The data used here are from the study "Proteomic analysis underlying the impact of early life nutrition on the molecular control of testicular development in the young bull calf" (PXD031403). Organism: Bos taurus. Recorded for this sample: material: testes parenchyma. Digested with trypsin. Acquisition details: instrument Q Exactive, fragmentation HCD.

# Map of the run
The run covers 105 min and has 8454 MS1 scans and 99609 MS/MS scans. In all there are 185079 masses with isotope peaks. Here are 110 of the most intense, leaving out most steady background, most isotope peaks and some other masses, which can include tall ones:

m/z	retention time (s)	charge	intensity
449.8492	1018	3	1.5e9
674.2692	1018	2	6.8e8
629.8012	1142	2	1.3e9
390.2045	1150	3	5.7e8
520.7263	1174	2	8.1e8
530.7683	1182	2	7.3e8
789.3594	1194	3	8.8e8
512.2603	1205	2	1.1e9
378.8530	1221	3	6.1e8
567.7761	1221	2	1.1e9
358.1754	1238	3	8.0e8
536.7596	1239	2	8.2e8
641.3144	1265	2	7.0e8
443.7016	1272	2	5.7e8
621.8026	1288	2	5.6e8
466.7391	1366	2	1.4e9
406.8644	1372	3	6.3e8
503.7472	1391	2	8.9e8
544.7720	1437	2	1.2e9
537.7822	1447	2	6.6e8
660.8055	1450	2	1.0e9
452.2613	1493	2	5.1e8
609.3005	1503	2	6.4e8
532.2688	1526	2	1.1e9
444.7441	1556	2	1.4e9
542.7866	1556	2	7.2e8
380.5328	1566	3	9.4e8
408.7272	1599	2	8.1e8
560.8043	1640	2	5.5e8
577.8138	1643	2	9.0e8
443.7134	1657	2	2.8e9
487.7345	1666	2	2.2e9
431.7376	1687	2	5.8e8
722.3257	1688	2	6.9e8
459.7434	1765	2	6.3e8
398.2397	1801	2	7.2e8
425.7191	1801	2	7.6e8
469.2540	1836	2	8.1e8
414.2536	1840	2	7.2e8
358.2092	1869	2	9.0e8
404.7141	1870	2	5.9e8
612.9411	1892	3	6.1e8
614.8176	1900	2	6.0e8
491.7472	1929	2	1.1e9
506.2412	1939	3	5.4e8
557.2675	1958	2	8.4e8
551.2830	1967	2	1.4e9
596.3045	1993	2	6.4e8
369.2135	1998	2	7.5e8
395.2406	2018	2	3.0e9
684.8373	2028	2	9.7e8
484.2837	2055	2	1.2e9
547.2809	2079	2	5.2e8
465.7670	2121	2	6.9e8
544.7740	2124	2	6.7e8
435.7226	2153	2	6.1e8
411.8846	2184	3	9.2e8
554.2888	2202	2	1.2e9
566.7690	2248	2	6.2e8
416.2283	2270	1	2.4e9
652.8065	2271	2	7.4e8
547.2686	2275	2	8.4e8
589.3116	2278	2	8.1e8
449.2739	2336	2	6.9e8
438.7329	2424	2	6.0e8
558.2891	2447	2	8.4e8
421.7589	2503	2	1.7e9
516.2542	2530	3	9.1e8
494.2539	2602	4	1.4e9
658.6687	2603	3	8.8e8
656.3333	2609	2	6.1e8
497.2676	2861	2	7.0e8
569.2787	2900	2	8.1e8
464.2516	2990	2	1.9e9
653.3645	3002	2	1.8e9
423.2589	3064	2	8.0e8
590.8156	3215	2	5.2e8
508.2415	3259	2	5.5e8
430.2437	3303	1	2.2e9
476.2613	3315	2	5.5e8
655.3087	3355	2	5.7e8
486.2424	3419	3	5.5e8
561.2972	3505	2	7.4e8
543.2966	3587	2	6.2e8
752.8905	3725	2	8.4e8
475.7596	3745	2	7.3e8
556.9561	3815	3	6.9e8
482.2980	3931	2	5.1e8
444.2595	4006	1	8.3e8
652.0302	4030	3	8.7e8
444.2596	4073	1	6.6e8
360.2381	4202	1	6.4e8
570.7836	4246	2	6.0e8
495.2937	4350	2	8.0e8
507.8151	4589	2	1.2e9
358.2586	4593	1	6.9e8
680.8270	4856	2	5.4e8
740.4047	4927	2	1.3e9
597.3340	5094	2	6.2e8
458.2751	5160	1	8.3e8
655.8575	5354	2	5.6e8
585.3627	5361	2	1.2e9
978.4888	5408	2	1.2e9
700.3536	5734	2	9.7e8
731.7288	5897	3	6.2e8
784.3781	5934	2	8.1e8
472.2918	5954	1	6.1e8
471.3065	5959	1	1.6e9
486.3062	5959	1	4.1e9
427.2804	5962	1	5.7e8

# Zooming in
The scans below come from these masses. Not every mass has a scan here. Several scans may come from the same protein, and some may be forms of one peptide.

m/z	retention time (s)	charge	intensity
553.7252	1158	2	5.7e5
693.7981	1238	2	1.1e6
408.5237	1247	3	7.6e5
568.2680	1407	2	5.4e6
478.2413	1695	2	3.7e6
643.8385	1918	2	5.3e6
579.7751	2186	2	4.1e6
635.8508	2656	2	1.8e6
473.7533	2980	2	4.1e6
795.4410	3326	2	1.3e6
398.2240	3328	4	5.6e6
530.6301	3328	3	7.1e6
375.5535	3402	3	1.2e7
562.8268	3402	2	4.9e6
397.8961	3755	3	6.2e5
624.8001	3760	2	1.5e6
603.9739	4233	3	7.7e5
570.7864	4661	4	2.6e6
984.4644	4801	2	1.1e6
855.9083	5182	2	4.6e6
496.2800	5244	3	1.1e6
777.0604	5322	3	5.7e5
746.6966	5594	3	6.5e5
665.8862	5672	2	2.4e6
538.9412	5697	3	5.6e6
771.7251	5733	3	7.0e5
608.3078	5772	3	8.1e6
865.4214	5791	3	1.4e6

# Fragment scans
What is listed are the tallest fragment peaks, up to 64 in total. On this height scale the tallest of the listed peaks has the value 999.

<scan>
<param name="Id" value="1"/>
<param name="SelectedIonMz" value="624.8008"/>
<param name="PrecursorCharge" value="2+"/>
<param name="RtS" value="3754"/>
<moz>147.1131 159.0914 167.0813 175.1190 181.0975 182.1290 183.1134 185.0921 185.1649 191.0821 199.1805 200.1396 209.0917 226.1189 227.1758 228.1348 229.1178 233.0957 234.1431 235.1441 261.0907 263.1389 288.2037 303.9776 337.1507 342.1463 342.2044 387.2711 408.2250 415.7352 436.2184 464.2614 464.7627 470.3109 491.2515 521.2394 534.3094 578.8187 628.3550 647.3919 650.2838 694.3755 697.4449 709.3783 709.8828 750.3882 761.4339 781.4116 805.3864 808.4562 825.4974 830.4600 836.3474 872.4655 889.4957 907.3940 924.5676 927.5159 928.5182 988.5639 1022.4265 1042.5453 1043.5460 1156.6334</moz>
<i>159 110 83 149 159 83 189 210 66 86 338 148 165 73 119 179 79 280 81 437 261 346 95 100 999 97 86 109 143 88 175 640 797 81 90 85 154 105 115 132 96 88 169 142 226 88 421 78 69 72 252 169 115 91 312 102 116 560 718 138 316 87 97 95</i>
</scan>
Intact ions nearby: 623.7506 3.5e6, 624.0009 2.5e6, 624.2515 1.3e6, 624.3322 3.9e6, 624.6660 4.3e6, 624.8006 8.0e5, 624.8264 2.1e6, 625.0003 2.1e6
Fragment ions: 147.1131 -> y1 | 159.0914 -> W immonium | 199.1805 -> a2 | 227.1758 -> b2 | 342.2044 -> b3 | 521.2394 -> y4 | 650.2838 -> y5 | 907.3940 -> y7 | 1022.4265 -> y8
Match: ILDAWEMNEK - 0.90
Probable second peptide in the scan: EMVQNLM[Oxidation]VLR, charge 2, m/z 624.83; its peaks: 175.1190 -> y1 | 261.0907 -> b2 | 288.2037 -> y2 | 387.2711 -> y3 | 534.3094 -> y4 | 647.3919 -> y5 | 761.4339 -> y6 | 889.4957 -> y7 | 988.5639 -> y8

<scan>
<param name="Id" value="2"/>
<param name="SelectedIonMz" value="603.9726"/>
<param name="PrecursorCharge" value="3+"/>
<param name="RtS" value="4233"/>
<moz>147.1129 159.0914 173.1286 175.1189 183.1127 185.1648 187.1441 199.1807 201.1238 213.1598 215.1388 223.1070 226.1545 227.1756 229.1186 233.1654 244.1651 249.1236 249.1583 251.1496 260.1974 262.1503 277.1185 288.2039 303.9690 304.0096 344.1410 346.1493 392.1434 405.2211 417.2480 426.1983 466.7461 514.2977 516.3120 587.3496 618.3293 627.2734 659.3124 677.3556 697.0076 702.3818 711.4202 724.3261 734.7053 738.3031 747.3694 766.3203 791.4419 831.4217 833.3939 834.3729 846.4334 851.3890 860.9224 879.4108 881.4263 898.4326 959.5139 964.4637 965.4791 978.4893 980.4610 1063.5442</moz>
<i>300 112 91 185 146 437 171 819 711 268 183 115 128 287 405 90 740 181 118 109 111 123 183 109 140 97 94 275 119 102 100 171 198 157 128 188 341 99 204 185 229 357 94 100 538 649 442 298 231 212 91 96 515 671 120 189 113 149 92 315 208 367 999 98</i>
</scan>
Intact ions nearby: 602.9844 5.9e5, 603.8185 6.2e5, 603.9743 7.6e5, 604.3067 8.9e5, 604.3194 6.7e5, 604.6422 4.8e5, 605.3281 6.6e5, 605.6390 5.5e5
Fragment ions: 147.1129 -> y1 | 226.1545 -> y2-H2O | 244.1651 -> y2 | 251.1496 -> b2 | 426.1983 -> b7(2+) | 618.3293 -> y6 | 738.3031 -> b6 | 747.3694 -> y7 | 834.3729 -> b7-NH3 | 846.4334 -> y8 | 851.3890 -> b7 | 959.5139 -> y9 | 964.4637 -> b8 | 1063.5442 -> b9
Match: LHDEDQLLVEGMSVPK - 0.99
Probable second peptide in the scan: EVFEDAVEIR, charge 2, m/z 603.80; its peaks: 175.1189 -> y1 | 229.1186 -> b2 | 288.2039 -> y2 | 417.2480 -> y3 | 516.3120 -> y4 | 587.3496 -> y5 | 702.3818 -> y6 | 831.4217 -> y7 | 978.4893 -> y8

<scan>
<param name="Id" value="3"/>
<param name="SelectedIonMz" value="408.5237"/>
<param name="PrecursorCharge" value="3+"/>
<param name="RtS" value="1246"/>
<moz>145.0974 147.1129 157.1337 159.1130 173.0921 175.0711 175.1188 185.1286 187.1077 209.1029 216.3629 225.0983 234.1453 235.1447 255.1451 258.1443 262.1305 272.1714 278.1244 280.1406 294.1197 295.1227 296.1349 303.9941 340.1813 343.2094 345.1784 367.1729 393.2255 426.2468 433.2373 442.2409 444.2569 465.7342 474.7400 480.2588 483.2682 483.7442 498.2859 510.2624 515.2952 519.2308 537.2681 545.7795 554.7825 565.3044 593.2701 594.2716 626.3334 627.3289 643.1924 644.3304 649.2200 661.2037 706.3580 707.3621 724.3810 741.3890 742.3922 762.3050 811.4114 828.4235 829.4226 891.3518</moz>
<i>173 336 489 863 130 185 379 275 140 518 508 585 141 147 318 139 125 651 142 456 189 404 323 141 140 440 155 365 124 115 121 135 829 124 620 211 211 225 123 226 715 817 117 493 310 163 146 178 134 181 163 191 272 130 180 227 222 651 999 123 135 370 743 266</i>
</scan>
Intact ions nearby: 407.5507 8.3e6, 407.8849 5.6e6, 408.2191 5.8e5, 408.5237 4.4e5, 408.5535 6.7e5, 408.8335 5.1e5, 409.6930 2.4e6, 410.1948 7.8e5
Fragment ions: none made
Match: unassigned

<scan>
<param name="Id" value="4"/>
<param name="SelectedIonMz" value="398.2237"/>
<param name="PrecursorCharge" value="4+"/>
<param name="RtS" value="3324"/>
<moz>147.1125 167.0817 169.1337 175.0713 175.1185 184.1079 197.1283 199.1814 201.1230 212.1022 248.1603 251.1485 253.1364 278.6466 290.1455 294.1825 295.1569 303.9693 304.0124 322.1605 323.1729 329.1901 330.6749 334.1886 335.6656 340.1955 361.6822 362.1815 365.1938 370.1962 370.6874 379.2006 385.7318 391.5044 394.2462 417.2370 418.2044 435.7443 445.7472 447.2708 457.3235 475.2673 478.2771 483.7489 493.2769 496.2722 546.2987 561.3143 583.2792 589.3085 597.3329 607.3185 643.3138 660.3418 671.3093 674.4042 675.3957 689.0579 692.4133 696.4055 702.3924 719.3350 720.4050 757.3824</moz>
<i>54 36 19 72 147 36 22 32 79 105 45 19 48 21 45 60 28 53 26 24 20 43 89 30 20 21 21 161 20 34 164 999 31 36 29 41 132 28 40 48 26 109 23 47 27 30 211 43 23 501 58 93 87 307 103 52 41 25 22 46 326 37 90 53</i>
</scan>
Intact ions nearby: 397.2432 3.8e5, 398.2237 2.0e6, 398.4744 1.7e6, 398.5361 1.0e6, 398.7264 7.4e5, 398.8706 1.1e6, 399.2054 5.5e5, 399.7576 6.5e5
Fragment ions: 175.1185 -> y1 | 184.1079 -> int. PN-CO | 212.1022 -> int. PN | 251.1485 -> int. LH | 253.1364 -> y6(3+) | 290.1455 -> y2 | 295.1569 -> b5-H2O(2+) | 322.1605 -> y5-NH3(2+) | 330.6749 -> y5(2+) | 340.1955 -> int. PNK | 362.1815 -> b3-H2O | 365.1938 -> int. HIN | 370.1962 -> y6-H2O(2+) | 370.6874 -> y6-NH3(2+) | 379.2006 -> y6(2+) | 418.2044 -> y3 | 435.7443 -> y7(2+) | 475.2673 -> b4-H2O | 478.2771 -> int. LHIN | 493.2769 -> b4 | 546.2987 -> y4 | 583.2792 -> int. PNKQD | 589.3085 -> b5-H2O | 597.3329 -> y10-NH3(2+) | 607.3185 -> b5 | 643.3138 -> y5-NH3 | 660.3418 -> y5 | 692.4133 -> a6 | 702.3924 -> b6-H2O | 720.4050 -> b6
Match: ELHINLIPNKQDR - 0.99

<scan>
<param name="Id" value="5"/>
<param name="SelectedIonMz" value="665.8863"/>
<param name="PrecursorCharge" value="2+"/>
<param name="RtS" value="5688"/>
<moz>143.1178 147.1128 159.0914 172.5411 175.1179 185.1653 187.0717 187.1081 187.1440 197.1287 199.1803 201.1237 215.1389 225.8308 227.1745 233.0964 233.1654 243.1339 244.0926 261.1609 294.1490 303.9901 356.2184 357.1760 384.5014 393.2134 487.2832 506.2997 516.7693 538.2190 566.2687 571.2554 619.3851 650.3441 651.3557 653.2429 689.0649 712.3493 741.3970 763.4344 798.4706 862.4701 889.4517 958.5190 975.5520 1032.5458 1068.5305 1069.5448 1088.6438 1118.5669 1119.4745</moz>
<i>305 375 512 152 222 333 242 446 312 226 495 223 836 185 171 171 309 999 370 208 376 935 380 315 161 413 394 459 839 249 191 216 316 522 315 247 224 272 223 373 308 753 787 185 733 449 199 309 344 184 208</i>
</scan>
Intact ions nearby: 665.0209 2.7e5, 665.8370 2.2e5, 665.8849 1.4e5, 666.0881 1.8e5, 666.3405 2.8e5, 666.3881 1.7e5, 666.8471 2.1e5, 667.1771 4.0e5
Fragment ions: 147.1128 -> y1 | 215.1389 -> a2 | 243.1339 -> b2 | 294.1490 -> y2 | 356.2184 -> b3 | 357.1760 -> int. INE | 393.2134 -> y3 | 506.2997 -> y4 | 619.3851 -> y5 | 798.4706 -> y7-CH4SO | 862.4701 -> y7 | 958.5190 -> y8-NH3 | 975.5520 -> y8 | 1088.6438 -> y9
Match: ELIINEILVM[Oxidation]K - 0.99

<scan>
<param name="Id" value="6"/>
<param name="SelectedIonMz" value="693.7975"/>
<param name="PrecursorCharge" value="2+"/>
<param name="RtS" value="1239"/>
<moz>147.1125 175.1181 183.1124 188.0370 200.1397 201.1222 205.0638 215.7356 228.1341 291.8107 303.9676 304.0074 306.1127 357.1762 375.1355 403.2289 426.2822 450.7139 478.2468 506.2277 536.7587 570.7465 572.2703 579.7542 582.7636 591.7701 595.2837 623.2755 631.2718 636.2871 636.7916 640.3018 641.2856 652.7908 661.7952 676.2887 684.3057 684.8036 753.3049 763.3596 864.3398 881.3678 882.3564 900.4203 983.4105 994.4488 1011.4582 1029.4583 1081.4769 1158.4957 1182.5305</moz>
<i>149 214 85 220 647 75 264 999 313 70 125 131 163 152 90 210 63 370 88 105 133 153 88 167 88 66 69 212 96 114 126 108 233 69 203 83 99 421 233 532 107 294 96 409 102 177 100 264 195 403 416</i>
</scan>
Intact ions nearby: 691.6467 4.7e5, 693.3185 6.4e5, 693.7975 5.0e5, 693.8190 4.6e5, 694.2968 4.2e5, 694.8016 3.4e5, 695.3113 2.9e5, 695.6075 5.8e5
Fragment ions: 147.1125 -> y1 | 205.0638 -> b2 | 306.1127 -> b3 | 375.1355 -> b4-H2O | 478.2468 -> y4 | 506.2277 -> b5 | 582.7636 -> y10-H2O(2+) | 591.7701 -> y10(2+) | 661.7952 -> precursor-CH4SO(2+) | 753.3049 -> y6 | 864.3398 -> y7-NH3 | 881.3678 -> y7 | 994.4488 -> y8 | 1081.4769 -> y9 | 1182.5305 -> y10
Match: GM[Oxidation]TSLQC[Carbamidomethyl]DTTEK - 0.99

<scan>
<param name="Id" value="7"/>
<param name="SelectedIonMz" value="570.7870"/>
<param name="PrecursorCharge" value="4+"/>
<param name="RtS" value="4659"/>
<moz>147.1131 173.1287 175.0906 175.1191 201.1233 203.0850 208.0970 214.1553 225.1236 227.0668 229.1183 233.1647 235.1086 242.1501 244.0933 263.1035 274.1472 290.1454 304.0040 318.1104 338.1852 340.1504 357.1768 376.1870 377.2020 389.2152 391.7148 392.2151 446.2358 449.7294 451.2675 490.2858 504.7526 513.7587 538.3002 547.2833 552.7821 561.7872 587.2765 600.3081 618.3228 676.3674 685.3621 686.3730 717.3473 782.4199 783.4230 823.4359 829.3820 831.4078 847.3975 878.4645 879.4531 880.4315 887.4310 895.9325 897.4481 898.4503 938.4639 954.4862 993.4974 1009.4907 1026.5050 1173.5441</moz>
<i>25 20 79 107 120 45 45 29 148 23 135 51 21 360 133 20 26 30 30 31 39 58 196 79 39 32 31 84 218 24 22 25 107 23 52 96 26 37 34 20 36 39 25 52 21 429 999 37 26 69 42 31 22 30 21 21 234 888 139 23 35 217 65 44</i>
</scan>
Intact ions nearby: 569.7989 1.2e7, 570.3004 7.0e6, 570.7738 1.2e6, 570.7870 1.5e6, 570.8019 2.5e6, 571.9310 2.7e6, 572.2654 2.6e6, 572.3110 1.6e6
Fragment ions: 175.1191 -> y1 | 201.1233 -> a2 | 229.1183 -> b2 | 274.1472 -> y5(2+) | 290.1454 -> y2 | 376.1870 -> b3 | 389.2152 -> y3 | 446.2358 -> y4 | 547.2833 -> y5 | 600.3081 -> y6-H2O | 618.3228 -> y6 | 829.3820 -> y9-H2O | 831.4078 -> b15(2+) | 847.3975 -> y9 | 895.9325 -> y17(2+)
Match: VEFLPVHWHSSLGGDATGVDR isolated at M+1 - 0.90
Probable second peptide in the scan: MADFWLTEK, charge 2, m/z 570.77; its peaks: 147.1131 -> y1 | 203.0850 -> b2 | 318.1104 -> b3 | 377.2020 -> y3 | 490.2858 -> y4 | 676.3674 -> y5 | 823.4359 -> y6 | 938.4639 -> y7

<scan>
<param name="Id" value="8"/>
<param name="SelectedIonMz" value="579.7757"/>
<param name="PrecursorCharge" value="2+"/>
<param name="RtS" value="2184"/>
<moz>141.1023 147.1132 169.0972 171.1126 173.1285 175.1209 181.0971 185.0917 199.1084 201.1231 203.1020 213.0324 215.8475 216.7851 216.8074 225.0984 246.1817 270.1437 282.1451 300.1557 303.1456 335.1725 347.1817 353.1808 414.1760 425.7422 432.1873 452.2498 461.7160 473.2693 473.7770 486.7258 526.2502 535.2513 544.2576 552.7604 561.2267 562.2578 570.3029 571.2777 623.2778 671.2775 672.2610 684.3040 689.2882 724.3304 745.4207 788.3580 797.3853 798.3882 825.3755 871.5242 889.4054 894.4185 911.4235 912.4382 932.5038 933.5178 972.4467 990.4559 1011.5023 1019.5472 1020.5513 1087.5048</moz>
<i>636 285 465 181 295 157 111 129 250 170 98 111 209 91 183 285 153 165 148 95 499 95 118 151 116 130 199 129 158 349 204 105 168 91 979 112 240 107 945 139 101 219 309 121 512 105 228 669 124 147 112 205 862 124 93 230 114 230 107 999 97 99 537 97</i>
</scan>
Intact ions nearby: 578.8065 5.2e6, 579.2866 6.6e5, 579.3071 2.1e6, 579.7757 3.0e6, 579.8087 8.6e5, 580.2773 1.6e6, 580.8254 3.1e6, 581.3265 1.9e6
Fragment ions: 141.1023 -> a2 | 169.0972 -> b2 | 171.1126 -> int. PT-CO | 173.1285 -> int. TV-CO | 181.0971 -> int. PT-H2O | 185.0917 -> int. TT-H2O | 199.1084 -> int. PT | 201.1231 -> int. TV | 203.1020 -> int. TT | 270.1437 -> b3 | 282.1451 -> int. PTT-H2O | 300.1557 -> int. PTT | 303.1456 -> y2 | 353.1808 -> b4-H2O | 414.1760 -> y3-H2O | 432.1873 -> y3 | 452.2498 -> b5-H2O | 486.7258 -> y8-H2O(2+) | 535.2513 -> y9-H2O(2+) | 544.2576 -> y9(2+) | 561.2267 -> y4 | 671.2775 -> y5-H2O | 672.2610 -> y5-NH3 | 689.2882 -> y5 | 788.3580 -> y6 | 889.4054 -> y7 | 972.4467 -> y8-H2O | 990.4559 -> y8 | 1087.5048 -> y9
Match: APTTVQEEHF - 0.99

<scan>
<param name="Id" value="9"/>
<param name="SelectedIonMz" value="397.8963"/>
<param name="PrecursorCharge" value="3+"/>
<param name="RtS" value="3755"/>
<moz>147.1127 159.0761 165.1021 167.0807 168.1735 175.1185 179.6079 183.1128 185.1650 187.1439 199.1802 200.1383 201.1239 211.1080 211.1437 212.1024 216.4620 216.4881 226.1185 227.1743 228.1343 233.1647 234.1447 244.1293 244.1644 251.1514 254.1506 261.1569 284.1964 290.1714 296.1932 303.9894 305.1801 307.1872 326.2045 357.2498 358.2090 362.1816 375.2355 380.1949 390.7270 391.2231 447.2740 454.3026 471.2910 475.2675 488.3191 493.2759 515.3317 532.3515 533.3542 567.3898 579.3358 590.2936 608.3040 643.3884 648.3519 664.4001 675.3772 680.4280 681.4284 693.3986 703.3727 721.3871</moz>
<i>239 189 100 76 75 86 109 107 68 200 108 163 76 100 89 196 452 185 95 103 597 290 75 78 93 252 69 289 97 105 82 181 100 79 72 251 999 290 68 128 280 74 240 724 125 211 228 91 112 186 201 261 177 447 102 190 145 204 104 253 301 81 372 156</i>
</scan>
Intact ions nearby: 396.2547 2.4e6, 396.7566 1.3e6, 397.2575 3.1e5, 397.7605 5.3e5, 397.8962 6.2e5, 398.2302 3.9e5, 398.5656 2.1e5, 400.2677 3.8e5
Fragment ions: 147.1127 -> y1 | 179.6079 -> y3(2+) | 244.1293 -> y2-NH3 | 261.1569 -> y2 | 358.2090 -> y3 | 362.1816 -> b3-H2O | 380.1949 -> b3 | 471.2910 -> y4 | 493.2759 -> b4 | 590.2936 -> b5-H2O | 608.3040 -> b5 | 703.3727 -> b6-H2O | 721.3871 -> b6
Match: ELHIN[Deamidated]LIPNK - 0.99

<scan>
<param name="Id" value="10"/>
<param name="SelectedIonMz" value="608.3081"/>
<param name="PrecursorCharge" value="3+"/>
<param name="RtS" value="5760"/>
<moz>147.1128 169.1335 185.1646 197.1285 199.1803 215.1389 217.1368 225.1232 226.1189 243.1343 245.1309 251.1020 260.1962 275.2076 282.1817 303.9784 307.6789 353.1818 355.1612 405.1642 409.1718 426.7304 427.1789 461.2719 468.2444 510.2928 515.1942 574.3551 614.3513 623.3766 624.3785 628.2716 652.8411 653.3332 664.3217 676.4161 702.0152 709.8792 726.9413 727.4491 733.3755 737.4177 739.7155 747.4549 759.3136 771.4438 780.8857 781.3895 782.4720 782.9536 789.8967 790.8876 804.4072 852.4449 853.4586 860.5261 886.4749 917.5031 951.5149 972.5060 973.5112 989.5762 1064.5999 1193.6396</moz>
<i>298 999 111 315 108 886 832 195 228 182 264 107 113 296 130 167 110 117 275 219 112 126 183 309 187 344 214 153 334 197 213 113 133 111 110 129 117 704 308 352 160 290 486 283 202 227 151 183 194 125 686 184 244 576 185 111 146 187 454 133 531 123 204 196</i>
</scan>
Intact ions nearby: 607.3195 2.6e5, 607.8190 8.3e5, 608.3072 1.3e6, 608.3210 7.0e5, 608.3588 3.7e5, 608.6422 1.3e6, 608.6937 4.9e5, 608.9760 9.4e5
Fragment ions: 147.1128 -> y1 | 217.1368 -> a2 | 245.1309 -> b2 | 275.2076 -> y2 | 355.1612 -> int. PQE | 405.1642 -> b3 | 426.7304 -> y7(2+) | 461.2719 -> y4 | 468.2444 -> int. PQEI | 515.1942 -> int. C[Carbamidomethyl]PQE | 574.3551 -> y5 | 652.8411 -> y11-NH3(2+) | 709.8792 -> y12(2+) | 737.4177 -> y6 | 759.3136 -> b6 | 780.8857 -> y13-H2O(2+) | 781.3895 -> y13-H2O(2+) isotope | 789.8967 -> y13(2+) | 852.4449 -> y7 | 951.5149 -> y8 | 1064.5999 -> y9 | 1193.6396 -> y10
Match: LMC[Carbamidomethyl]PQEIVDYIADKK - 0.99

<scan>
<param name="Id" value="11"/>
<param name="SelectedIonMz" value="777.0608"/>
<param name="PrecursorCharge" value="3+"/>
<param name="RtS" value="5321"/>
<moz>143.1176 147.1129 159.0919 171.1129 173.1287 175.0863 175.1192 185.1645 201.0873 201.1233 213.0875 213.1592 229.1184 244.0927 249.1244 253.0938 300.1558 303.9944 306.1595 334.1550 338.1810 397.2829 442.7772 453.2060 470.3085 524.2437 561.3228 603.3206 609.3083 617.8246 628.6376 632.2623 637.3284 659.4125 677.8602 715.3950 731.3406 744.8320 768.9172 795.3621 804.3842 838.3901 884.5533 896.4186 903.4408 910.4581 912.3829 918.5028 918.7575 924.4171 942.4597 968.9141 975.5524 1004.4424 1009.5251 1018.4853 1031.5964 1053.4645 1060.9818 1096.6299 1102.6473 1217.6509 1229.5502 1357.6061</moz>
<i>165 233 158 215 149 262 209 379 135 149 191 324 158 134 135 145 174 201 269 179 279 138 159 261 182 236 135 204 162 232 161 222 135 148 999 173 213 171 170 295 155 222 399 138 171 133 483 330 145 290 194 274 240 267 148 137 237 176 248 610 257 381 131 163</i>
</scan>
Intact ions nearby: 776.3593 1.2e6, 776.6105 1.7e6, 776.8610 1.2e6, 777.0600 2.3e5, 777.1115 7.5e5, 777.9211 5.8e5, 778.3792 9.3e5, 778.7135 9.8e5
Fragment ions: 147.1129 -> y1 | 244.0927 -> b2 | 442.7772 -> y8(2+) | 561.3228 -> y5 | 632.2623 -> b5 | 731.3406 -> b6 | 884.5533 -> y8 | 1096.6299 -> y10
Match: DQM[Oxidation]LQVQSSAEPDPLLATLEK - 0.90

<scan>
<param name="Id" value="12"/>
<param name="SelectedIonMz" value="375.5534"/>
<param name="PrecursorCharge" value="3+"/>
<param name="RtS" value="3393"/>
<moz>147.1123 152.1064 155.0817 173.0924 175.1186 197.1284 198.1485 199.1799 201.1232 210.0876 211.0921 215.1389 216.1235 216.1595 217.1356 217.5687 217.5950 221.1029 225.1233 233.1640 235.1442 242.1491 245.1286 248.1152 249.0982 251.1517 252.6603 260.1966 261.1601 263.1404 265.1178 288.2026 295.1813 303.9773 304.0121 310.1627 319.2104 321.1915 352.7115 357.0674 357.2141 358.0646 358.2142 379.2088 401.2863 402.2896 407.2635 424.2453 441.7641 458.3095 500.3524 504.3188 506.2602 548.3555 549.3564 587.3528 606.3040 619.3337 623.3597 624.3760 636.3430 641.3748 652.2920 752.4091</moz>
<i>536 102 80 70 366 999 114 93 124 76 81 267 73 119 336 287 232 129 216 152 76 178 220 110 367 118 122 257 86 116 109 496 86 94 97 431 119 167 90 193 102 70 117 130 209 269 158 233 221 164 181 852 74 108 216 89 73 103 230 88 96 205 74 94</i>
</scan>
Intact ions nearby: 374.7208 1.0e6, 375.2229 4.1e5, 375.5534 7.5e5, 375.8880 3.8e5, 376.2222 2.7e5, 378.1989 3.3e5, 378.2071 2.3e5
Fragment ions: 147.1123 -> y1 | 215.1389 -> a2 | 225.1233 -> b2-H2O | 252.6603 -> y4(2+) | 260.1966 -> y2 | 321.1915 -> y5(2+) | 358.2142 -> int. PFL | 379.2088 -> int. LQH | 407.2635 -> y3 | 441.7641 -> y7(2+) | 504.3188 -> y4 | 641.3748 -> y5 | 752.4091 -> y6-NH3
Match: ELLQHPFLK - 0.99

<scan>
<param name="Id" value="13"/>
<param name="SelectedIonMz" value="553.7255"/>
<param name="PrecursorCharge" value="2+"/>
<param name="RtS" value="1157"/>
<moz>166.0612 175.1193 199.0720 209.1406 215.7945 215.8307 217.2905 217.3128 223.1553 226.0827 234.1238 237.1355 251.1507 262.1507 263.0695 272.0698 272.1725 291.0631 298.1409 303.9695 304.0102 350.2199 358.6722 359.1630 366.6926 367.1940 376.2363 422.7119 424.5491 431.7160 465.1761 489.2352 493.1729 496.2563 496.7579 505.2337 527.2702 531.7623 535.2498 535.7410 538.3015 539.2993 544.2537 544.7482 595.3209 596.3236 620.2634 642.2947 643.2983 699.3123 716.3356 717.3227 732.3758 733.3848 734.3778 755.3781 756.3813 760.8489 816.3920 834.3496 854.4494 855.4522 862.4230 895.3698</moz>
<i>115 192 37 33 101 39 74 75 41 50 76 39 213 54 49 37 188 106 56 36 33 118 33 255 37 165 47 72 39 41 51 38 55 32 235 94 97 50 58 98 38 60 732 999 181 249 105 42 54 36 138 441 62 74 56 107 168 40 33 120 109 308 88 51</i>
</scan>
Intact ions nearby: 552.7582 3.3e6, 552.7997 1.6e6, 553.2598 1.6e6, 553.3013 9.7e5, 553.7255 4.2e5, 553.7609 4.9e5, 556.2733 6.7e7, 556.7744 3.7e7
Fragment ions: none made
Match: none found

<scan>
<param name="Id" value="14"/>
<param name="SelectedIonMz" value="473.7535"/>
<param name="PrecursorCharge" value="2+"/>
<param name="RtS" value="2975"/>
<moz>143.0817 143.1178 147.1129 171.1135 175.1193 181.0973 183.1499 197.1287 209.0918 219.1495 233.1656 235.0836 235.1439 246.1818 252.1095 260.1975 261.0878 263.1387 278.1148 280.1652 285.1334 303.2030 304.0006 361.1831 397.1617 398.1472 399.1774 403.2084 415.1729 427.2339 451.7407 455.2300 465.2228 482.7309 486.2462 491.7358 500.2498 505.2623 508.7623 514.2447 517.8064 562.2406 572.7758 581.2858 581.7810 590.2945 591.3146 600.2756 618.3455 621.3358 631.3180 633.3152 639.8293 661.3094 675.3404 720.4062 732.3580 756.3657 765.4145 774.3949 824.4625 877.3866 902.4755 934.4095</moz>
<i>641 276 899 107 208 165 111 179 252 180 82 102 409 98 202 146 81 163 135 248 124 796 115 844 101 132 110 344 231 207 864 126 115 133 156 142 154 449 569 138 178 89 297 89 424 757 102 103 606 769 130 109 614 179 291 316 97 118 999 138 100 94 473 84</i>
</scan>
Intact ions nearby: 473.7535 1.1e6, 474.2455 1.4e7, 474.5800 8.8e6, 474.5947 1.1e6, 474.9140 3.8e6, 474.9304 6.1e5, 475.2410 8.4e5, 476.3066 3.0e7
Fragment ions: 175.1193 -> y1 | 209.0918 -> b2-H2O | 361.1831 -> y3 | 455.2300 -> b4-H2O | 621.3358 -> y5 | 720.4062 -> y6
Match: EPVFLGER - 0.90
Probable second peptide in the scan: AAVYNHFISDGVK, charge 3, m/z 474.24; its peaks: 143.0817 -> b2 | 147.1129 -> y1 | 246.1818 -> y2 | 303.2030 -> y3 | 505.2623 -> y5 | 618.3455 -> y6 | 765.4145 -> y7 | 902.4755 -> y8

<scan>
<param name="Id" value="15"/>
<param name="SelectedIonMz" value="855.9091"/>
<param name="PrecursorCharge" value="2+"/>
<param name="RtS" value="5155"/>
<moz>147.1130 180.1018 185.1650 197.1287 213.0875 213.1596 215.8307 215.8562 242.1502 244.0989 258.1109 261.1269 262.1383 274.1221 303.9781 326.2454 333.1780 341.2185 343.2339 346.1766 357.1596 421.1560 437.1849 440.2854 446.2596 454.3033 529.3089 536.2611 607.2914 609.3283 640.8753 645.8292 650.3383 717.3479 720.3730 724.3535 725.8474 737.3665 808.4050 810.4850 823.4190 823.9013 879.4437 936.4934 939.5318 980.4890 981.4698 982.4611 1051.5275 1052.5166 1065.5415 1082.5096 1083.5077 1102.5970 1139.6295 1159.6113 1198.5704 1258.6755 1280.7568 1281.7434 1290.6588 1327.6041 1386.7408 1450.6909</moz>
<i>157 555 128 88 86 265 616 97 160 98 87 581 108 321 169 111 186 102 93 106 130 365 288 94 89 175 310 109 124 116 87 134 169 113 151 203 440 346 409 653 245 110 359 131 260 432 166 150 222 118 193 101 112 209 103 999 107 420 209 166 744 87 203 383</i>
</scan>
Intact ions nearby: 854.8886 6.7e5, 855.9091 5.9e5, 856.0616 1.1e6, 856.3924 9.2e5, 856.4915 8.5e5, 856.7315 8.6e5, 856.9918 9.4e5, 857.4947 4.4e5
Fragment ions: 147.1130 -> y1 | 197.1287 -> b2-CH4SO | 261.1269 -> b2 | 262.1383 -> y2 | 333.1780 -> y3 | 357.1596 -> b3-CH4SO | 421.1560 -> b3 | 446.2596 -> y4 | 609.3283 -> y5 | 645.8292 -> y11(2+) | 724.3535 -> y6 | 725.8474 -> y12(2+) | 823.4190 -> y7 | 936.4934 -> y8 | 1065.5415 -> y9 | 1290.6588 -> y11 | 1450.6909 -> y12
Match: LM[Oxidation]C[Carbamidomethyl]PQEIVDYIADK - 0.99
Probable second peptide in the scan: LC[Carbamidomethyl]YVALDFEQEM[Oxidation]ATAASSSSLEK, charge 3, m/z 856.06; its peaks: 274.1221 -> b2 | 437.1849 -> b3 | 607.2914 -> b5 | 650.3383 -> y6 | 720.3730 -> b6 | 737.3665 -> y7 | 808.4050 -> y8 | 879.4437 -> y9 | 980.4890 -> y10 | 1051.5275 -> y11 | 1327.6041 -> y13

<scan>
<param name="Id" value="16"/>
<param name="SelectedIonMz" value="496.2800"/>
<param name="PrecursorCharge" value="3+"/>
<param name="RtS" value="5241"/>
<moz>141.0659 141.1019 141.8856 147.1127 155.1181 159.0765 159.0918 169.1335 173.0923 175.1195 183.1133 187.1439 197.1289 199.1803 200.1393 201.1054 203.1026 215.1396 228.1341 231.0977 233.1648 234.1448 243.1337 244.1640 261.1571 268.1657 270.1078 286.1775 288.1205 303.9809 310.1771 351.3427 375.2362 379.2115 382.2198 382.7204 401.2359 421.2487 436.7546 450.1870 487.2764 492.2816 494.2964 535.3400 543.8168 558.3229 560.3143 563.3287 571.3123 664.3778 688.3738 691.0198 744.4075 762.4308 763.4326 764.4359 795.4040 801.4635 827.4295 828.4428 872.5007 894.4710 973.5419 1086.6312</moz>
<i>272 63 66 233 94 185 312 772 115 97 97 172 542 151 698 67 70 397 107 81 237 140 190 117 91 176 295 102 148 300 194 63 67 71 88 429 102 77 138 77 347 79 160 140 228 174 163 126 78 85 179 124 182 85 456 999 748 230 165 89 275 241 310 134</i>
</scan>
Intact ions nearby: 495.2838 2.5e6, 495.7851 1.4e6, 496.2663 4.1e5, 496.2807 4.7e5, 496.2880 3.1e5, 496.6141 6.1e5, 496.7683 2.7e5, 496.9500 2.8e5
Fragment ions: 141.0659 -> b2-H2O | 147.1127 -> y1 | 159.0765 -> b2 | 268.1657 -> int. LTA-H2O | 270.1078 -> b3-H2O | 286.1775 -> int. LTA | 288.1205 -> b3 | 310.1771 -> y2 | 379.2115 -> int. LQH | 401.2359 -> y6(2+) | 436.7546 -> y7(2+) | 487.2764 -> y8(2+) | 543.8168 -> y9(2+) | 560.3143 -> y4 | 688.3738 -> y5 | 801.4635 -> y6 | 872.5007 -> y7 | 973.5419 -> y8 | 1086.6312 -> y9
Match: GTEILTALQHIYK - 0.99

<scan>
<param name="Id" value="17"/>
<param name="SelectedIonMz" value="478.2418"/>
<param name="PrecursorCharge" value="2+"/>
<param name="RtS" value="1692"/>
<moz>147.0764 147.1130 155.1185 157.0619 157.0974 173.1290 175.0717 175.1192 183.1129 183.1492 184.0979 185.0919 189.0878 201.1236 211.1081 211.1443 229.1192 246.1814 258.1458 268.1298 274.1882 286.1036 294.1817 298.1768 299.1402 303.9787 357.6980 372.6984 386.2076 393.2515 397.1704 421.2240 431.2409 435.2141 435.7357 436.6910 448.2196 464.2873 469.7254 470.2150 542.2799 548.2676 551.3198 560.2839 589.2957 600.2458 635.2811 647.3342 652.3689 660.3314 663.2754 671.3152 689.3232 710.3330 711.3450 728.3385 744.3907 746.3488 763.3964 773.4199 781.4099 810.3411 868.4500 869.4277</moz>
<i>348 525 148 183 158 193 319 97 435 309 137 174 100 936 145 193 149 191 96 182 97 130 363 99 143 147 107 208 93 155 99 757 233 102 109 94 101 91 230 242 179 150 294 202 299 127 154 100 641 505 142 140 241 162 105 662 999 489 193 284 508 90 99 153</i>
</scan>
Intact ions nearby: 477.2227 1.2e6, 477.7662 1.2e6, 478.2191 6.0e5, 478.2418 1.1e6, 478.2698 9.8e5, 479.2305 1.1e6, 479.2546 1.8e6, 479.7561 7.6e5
Fragment ions: 147.0764 -> a2 | 147.1130 -> y1 | 157.0619 -> b2-H2O | 175.0717 -> b2 | 246.1814 -> y2 | 286.1036 -> b3-H2O | 393.2515 -> y3 | 464.2873 -> y4 | 469.7254 -> precursor-NH3(2+) | 551.3198 -> y5 | 652.3689 -> y6 | 763.3964 -> y7-H2O | 781.4099 -> y7 | 868.4500 -> y8
Match: SSETSAFVK - 0.99

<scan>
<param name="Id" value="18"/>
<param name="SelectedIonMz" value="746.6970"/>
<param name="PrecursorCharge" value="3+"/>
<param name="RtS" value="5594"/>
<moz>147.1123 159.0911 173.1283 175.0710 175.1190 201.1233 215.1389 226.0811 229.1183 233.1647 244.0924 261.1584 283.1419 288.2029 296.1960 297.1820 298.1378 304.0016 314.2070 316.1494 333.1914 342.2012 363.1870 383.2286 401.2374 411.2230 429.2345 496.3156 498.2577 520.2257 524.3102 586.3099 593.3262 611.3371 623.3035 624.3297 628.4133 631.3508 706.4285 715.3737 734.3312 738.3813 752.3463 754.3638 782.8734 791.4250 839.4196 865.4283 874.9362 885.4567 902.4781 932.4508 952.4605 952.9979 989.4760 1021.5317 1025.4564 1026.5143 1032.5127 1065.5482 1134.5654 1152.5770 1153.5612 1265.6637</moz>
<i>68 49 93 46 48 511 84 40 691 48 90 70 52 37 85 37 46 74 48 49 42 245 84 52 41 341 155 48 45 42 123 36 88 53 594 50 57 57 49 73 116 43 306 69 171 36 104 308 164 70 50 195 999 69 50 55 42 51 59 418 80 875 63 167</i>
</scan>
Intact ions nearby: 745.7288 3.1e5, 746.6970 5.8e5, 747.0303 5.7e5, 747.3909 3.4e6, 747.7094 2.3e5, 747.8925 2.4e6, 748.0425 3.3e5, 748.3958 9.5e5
Fragment ions: 147.1123 -> y1 | 159.0911 -> W immonium | 175.0710 -> b2 | 244.0924 -> b3-H2O | 333.1914 -> y2 | 754.3638 -> y12(2+) | 782.8734 -> y13(2+) | 839.4196 -> y14(2+) | 874.9362 -> y15(2+) | 932.4508 -> y16(2+) | 1025.4564 -> y8 | 1032.5127 -> y18(2+) | 1153.5612 -> y9
Match: SSSLDALGPAWKEEEASFWK - 0.90
Probable second peptide in the scan: DLLSLSLEPYSEK, charge 2, m/z 747.39; its peaks: 229.1183 -> b2 | 342.2012 -> b3 | 363.1870 -> y3 | 429.2345 -> b4 | 623.3035 -> y5 | 752.3463 -> y6 | 865.4283 -> y7 | 952.4605 -> y8 | 1065.5482 -> y9 | 1152.5770 -> y10 | 1265.6637 -> y11

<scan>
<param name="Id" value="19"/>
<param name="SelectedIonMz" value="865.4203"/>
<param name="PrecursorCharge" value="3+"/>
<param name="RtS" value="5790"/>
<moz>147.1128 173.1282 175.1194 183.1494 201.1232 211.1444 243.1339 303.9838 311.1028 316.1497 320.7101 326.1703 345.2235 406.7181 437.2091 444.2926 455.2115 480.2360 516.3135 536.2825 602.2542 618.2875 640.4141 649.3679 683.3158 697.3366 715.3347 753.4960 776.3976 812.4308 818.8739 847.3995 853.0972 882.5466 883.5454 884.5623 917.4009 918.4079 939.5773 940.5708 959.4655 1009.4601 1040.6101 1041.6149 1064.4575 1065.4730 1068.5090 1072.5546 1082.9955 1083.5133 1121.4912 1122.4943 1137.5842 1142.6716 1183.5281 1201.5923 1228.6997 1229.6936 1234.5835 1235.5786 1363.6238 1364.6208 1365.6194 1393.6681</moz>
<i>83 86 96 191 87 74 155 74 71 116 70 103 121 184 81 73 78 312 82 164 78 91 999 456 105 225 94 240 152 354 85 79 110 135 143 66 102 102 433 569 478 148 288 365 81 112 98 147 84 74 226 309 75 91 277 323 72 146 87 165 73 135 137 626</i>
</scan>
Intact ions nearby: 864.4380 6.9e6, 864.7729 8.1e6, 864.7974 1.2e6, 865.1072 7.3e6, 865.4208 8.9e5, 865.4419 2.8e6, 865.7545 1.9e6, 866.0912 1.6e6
Fragment ions: 147.1128 -> y1 | 326.1703 -> int. PID | 406.7181 -> b7(2+) | 455.2115 -> int. EPID | 480.2360 -> b8(2+) | 536.2825 -> b5 | 649.3679 -> b6 | 697.3366 -> y11(2+) | 776.3976 -> y6 | 812.4308 -> b7 | 959.4655 -> b8 | 1068.5090 -> y8 | 1072.5546 -> b9 | 1183.5281 -> y9 | 1201.5923 -> b10 | 1393.6681 -> y11
Match: HGLEVIYM[Oxidation]IEPIDEYC[Carbamidomethyl]VQ[Deamidated]QLK - 0.50 / HGLEVIYM[Oxidation]IEPIDEYC[Carbamidomethyl]VQQ[Deamidated]LK - 0.30
The site of the modification is ambiguous.

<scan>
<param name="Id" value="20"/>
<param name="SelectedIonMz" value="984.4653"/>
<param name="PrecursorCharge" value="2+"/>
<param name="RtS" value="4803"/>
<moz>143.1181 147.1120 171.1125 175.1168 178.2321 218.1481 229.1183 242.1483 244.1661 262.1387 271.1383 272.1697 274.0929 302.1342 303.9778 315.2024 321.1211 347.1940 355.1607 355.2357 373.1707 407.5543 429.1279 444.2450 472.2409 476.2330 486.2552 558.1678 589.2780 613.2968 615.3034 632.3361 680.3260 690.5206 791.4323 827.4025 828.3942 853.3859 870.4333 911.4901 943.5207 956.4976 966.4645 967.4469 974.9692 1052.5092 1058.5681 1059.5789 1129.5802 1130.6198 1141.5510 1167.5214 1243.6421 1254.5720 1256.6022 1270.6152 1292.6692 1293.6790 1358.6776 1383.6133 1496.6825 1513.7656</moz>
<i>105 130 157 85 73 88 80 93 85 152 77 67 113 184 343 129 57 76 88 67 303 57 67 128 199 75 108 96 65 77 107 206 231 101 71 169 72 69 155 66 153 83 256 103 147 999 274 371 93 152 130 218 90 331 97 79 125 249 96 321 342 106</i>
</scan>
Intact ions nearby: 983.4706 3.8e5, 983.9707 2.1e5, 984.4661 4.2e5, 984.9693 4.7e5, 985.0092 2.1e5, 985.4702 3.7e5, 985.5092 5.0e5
Fragment ions: 143.1181 -> a2 | 147.1120 -> y1 | 171.1125 -> b2 | 218.1481 -> y2 | 302.1342 -> int. VSD | 347.1940 -> y3 | 355.1607 -> b4-H2O | 373.1707 -> b4 | 444.2450 -> a5 | 472.2409 -> b5 | 476.2330 -> y4 | 680.3260 -> y6 | 827.4025 -> y7 | 1052.5092 -> y9 | 1141.5510 -> b11 | 1167.5214 -> y10 | 1254.5720 -> y11 | 1270.6152 -> b12-H2O | 1383.6133 -> y12 | 1496.6825 -> y13
Match: AVSDVLESDPQFGFEEAK - 0.99

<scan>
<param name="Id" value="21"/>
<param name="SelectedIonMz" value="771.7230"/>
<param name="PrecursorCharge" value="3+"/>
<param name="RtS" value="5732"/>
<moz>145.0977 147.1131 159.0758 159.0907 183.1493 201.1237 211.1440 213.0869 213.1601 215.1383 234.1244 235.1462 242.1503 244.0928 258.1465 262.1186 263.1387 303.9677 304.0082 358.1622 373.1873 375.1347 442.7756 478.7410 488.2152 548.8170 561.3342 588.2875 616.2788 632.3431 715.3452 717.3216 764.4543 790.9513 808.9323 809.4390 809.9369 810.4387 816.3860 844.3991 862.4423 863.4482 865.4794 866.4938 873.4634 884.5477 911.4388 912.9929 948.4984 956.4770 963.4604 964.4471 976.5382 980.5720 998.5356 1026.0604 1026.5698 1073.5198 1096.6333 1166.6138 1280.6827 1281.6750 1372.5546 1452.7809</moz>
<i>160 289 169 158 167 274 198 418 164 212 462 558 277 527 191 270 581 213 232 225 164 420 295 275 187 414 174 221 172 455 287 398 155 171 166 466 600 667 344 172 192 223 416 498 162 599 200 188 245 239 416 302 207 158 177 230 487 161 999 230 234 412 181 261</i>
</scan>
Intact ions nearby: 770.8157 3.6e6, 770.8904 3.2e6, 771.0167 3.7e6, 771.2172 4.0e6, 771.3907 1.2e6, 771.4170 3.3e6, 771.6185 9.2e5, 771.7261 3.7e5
Compared with scan 11, this peptide measures about 16.01 Da lighter. The peaks in common include that scan's b2, y1, y8, y8(2+) and y10.
Fragment ions: 147.1131 -> y1 | 244.0928 -> b2 | 258.1465 -> y2-H2O | 375.1347 -> b3 | 442.7756 -> y8(2+) | 488.2152 -> b4 | 548.8170 -> y10(2+) | 616.2788 -> b5 | 715.3452 -> b6 | 884.5477 -> y8 | 1096.6333 -> y10
Match: DQMLQVQSSAEPDPLLATLEK - 0.90

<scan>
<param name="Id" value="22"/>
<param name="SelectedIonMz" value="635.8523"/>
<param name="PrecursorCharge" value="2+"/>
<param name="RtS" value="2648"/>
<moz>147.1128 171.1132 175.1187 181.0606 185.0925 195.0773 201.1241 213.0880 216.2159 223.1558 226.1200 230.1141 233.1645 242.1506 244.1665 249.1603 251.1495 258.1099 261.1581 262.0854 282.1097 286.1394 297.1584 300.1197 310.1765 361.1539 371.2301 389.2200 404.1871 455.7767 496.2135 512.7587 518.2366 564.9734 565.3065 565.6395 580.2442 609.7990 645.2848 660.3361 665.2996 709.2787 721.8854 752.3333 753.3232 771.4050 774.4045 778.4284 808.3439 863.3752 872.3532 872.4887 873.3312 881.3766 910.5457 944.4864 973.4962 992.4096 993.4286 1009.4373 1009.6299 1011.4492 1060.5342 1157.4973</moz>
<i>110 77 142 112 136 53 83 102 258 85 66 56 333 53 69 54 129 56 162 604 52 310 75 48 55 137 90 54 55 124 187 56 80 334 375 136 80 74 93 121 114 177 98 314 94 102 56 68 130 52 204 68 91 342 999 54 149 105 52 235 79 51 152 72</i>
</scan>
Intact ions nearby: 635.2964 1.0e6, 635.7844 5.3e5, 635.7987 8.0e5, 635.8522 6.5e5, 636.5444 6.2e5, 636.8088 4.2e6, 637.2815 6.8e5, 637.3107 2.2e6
Fragment ions: 175.1187 -> y1 | 262.0854 -> b2 | 361.1539 -> b3 | 455.7767 -> y8(2+) | 910.5457 -> y8
Match: NM[Oxidation]VPQQALVVR - 0.90
Probable second peptide in the scan: FLQESFNNDR, charge 2, m/z 635.30; its peaks: 261.1581 -> b2 | 389.2200 -> b3 | 404.1871 -> y3 | 665.2996 -> y5 | 752.3333 -> y6 | 881.3766 -> y7 | 1009.4373 -> y8

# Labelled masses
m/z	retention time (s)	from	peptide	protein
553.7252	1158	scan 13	unknown	-
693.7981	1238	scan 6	GM[Oxidation]TSLQC[Carbamidomethyl]DTTEK	DCUN1D4
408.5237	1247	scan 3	unknown	-
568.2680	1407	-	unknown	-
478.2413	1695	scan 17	SSETSAFVK	SCPEP1
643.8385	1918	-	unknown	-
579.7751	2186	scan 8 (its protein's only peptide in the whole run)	APTTVQEEHF	FLVCR2 (rests on one peptide)
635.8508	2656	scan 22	NM[Oxidation]VPQQALVVR	ATP1A2
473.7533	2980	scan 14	EPVFLGER	a variant or close relative of COPG1
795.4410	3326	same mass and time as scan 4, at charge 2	ELHINLIPNKQDR	HSP90AA1
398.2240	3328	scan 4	ELHINLIPNKQDR	HSP90AA1
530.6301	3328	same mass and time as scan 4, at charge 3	ELHINLIPNKQDR	HSP90AA1
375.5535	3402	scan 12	ELLQHPFLK	PAK2
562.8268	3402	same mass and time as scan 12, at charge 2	ELLQHPFLK	PAK2
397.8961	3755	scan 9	ELHIN[Deamidated]LIPNK	HSP90AA1
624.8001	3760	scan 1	ILDAWEMNEK	PPP6R3
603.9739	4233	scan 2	LHDEDQLLVEGMSVPK	GNE
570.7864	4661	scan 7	VEFLPVHWHSSLGGDATGVDR isolated at M+1	-
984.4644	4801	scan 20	AVSDVLESDPQFGFEEAK	PANK4
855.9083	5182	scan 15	LM[Oxidation]C[Carbamidomethyl]PQEIVDYIADK	NDUFAB1
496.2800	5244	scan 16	GTEILTALQHIYK	VWA5A
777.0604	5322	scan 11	DQM[Oxidation]LQVQSSAEPDPLLATLEK	PPP6R3
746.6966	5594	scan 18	SSSLDALGPAWKEEEASFWK	Uncharacterized protein C1orf198 homolog (Q58CU6)
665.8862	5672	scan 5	ELIINEILVM[Oxidation]K	PAK2
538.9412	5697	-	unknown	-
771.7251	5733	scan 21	DQMLQVQSSAEPDPLLATLEK	PPP6R3
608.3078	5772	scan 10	LMC[Carbamidomethyl]PQEIVDYIADKK	NDUFAB1
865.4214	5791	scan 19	HGLEVIYM[Oxidation]IEPIDEYC[Carbamidomethyl]VQ[Deamidated]QLK (only a guess)	HSP90AA1, if the peptide is right

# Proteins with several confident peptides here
- Scans 1, 11 and 21: 2 peptides of Protein phosphatase 6 regulatory subunit 3 (PPP6R3, A0A3Q1MMR9). These scans cover residues 224-244 and 437-446 of its 879 residues.
- Scans 4 and 9: 2 peptides of Heat shock protein HSP 90-alpha (HSP90AA1, Q76LV2). These scans cover residues 75-87 of its 733 residues. Scan 19 may belong here too.
- Scans 5 and 12: 2 peptides of non-specific serine/threonine protein kinase (PAK2, A0A3Q1M0G8). These scans cover residues 289-299 and 493-501 of its 524 residues.
- Scans 10 and 15: 2 peptides of Acyl carrier protein, mitochondrial (NDUFAB1, P52505). These scans cover residues 138-152 of its 156 residues.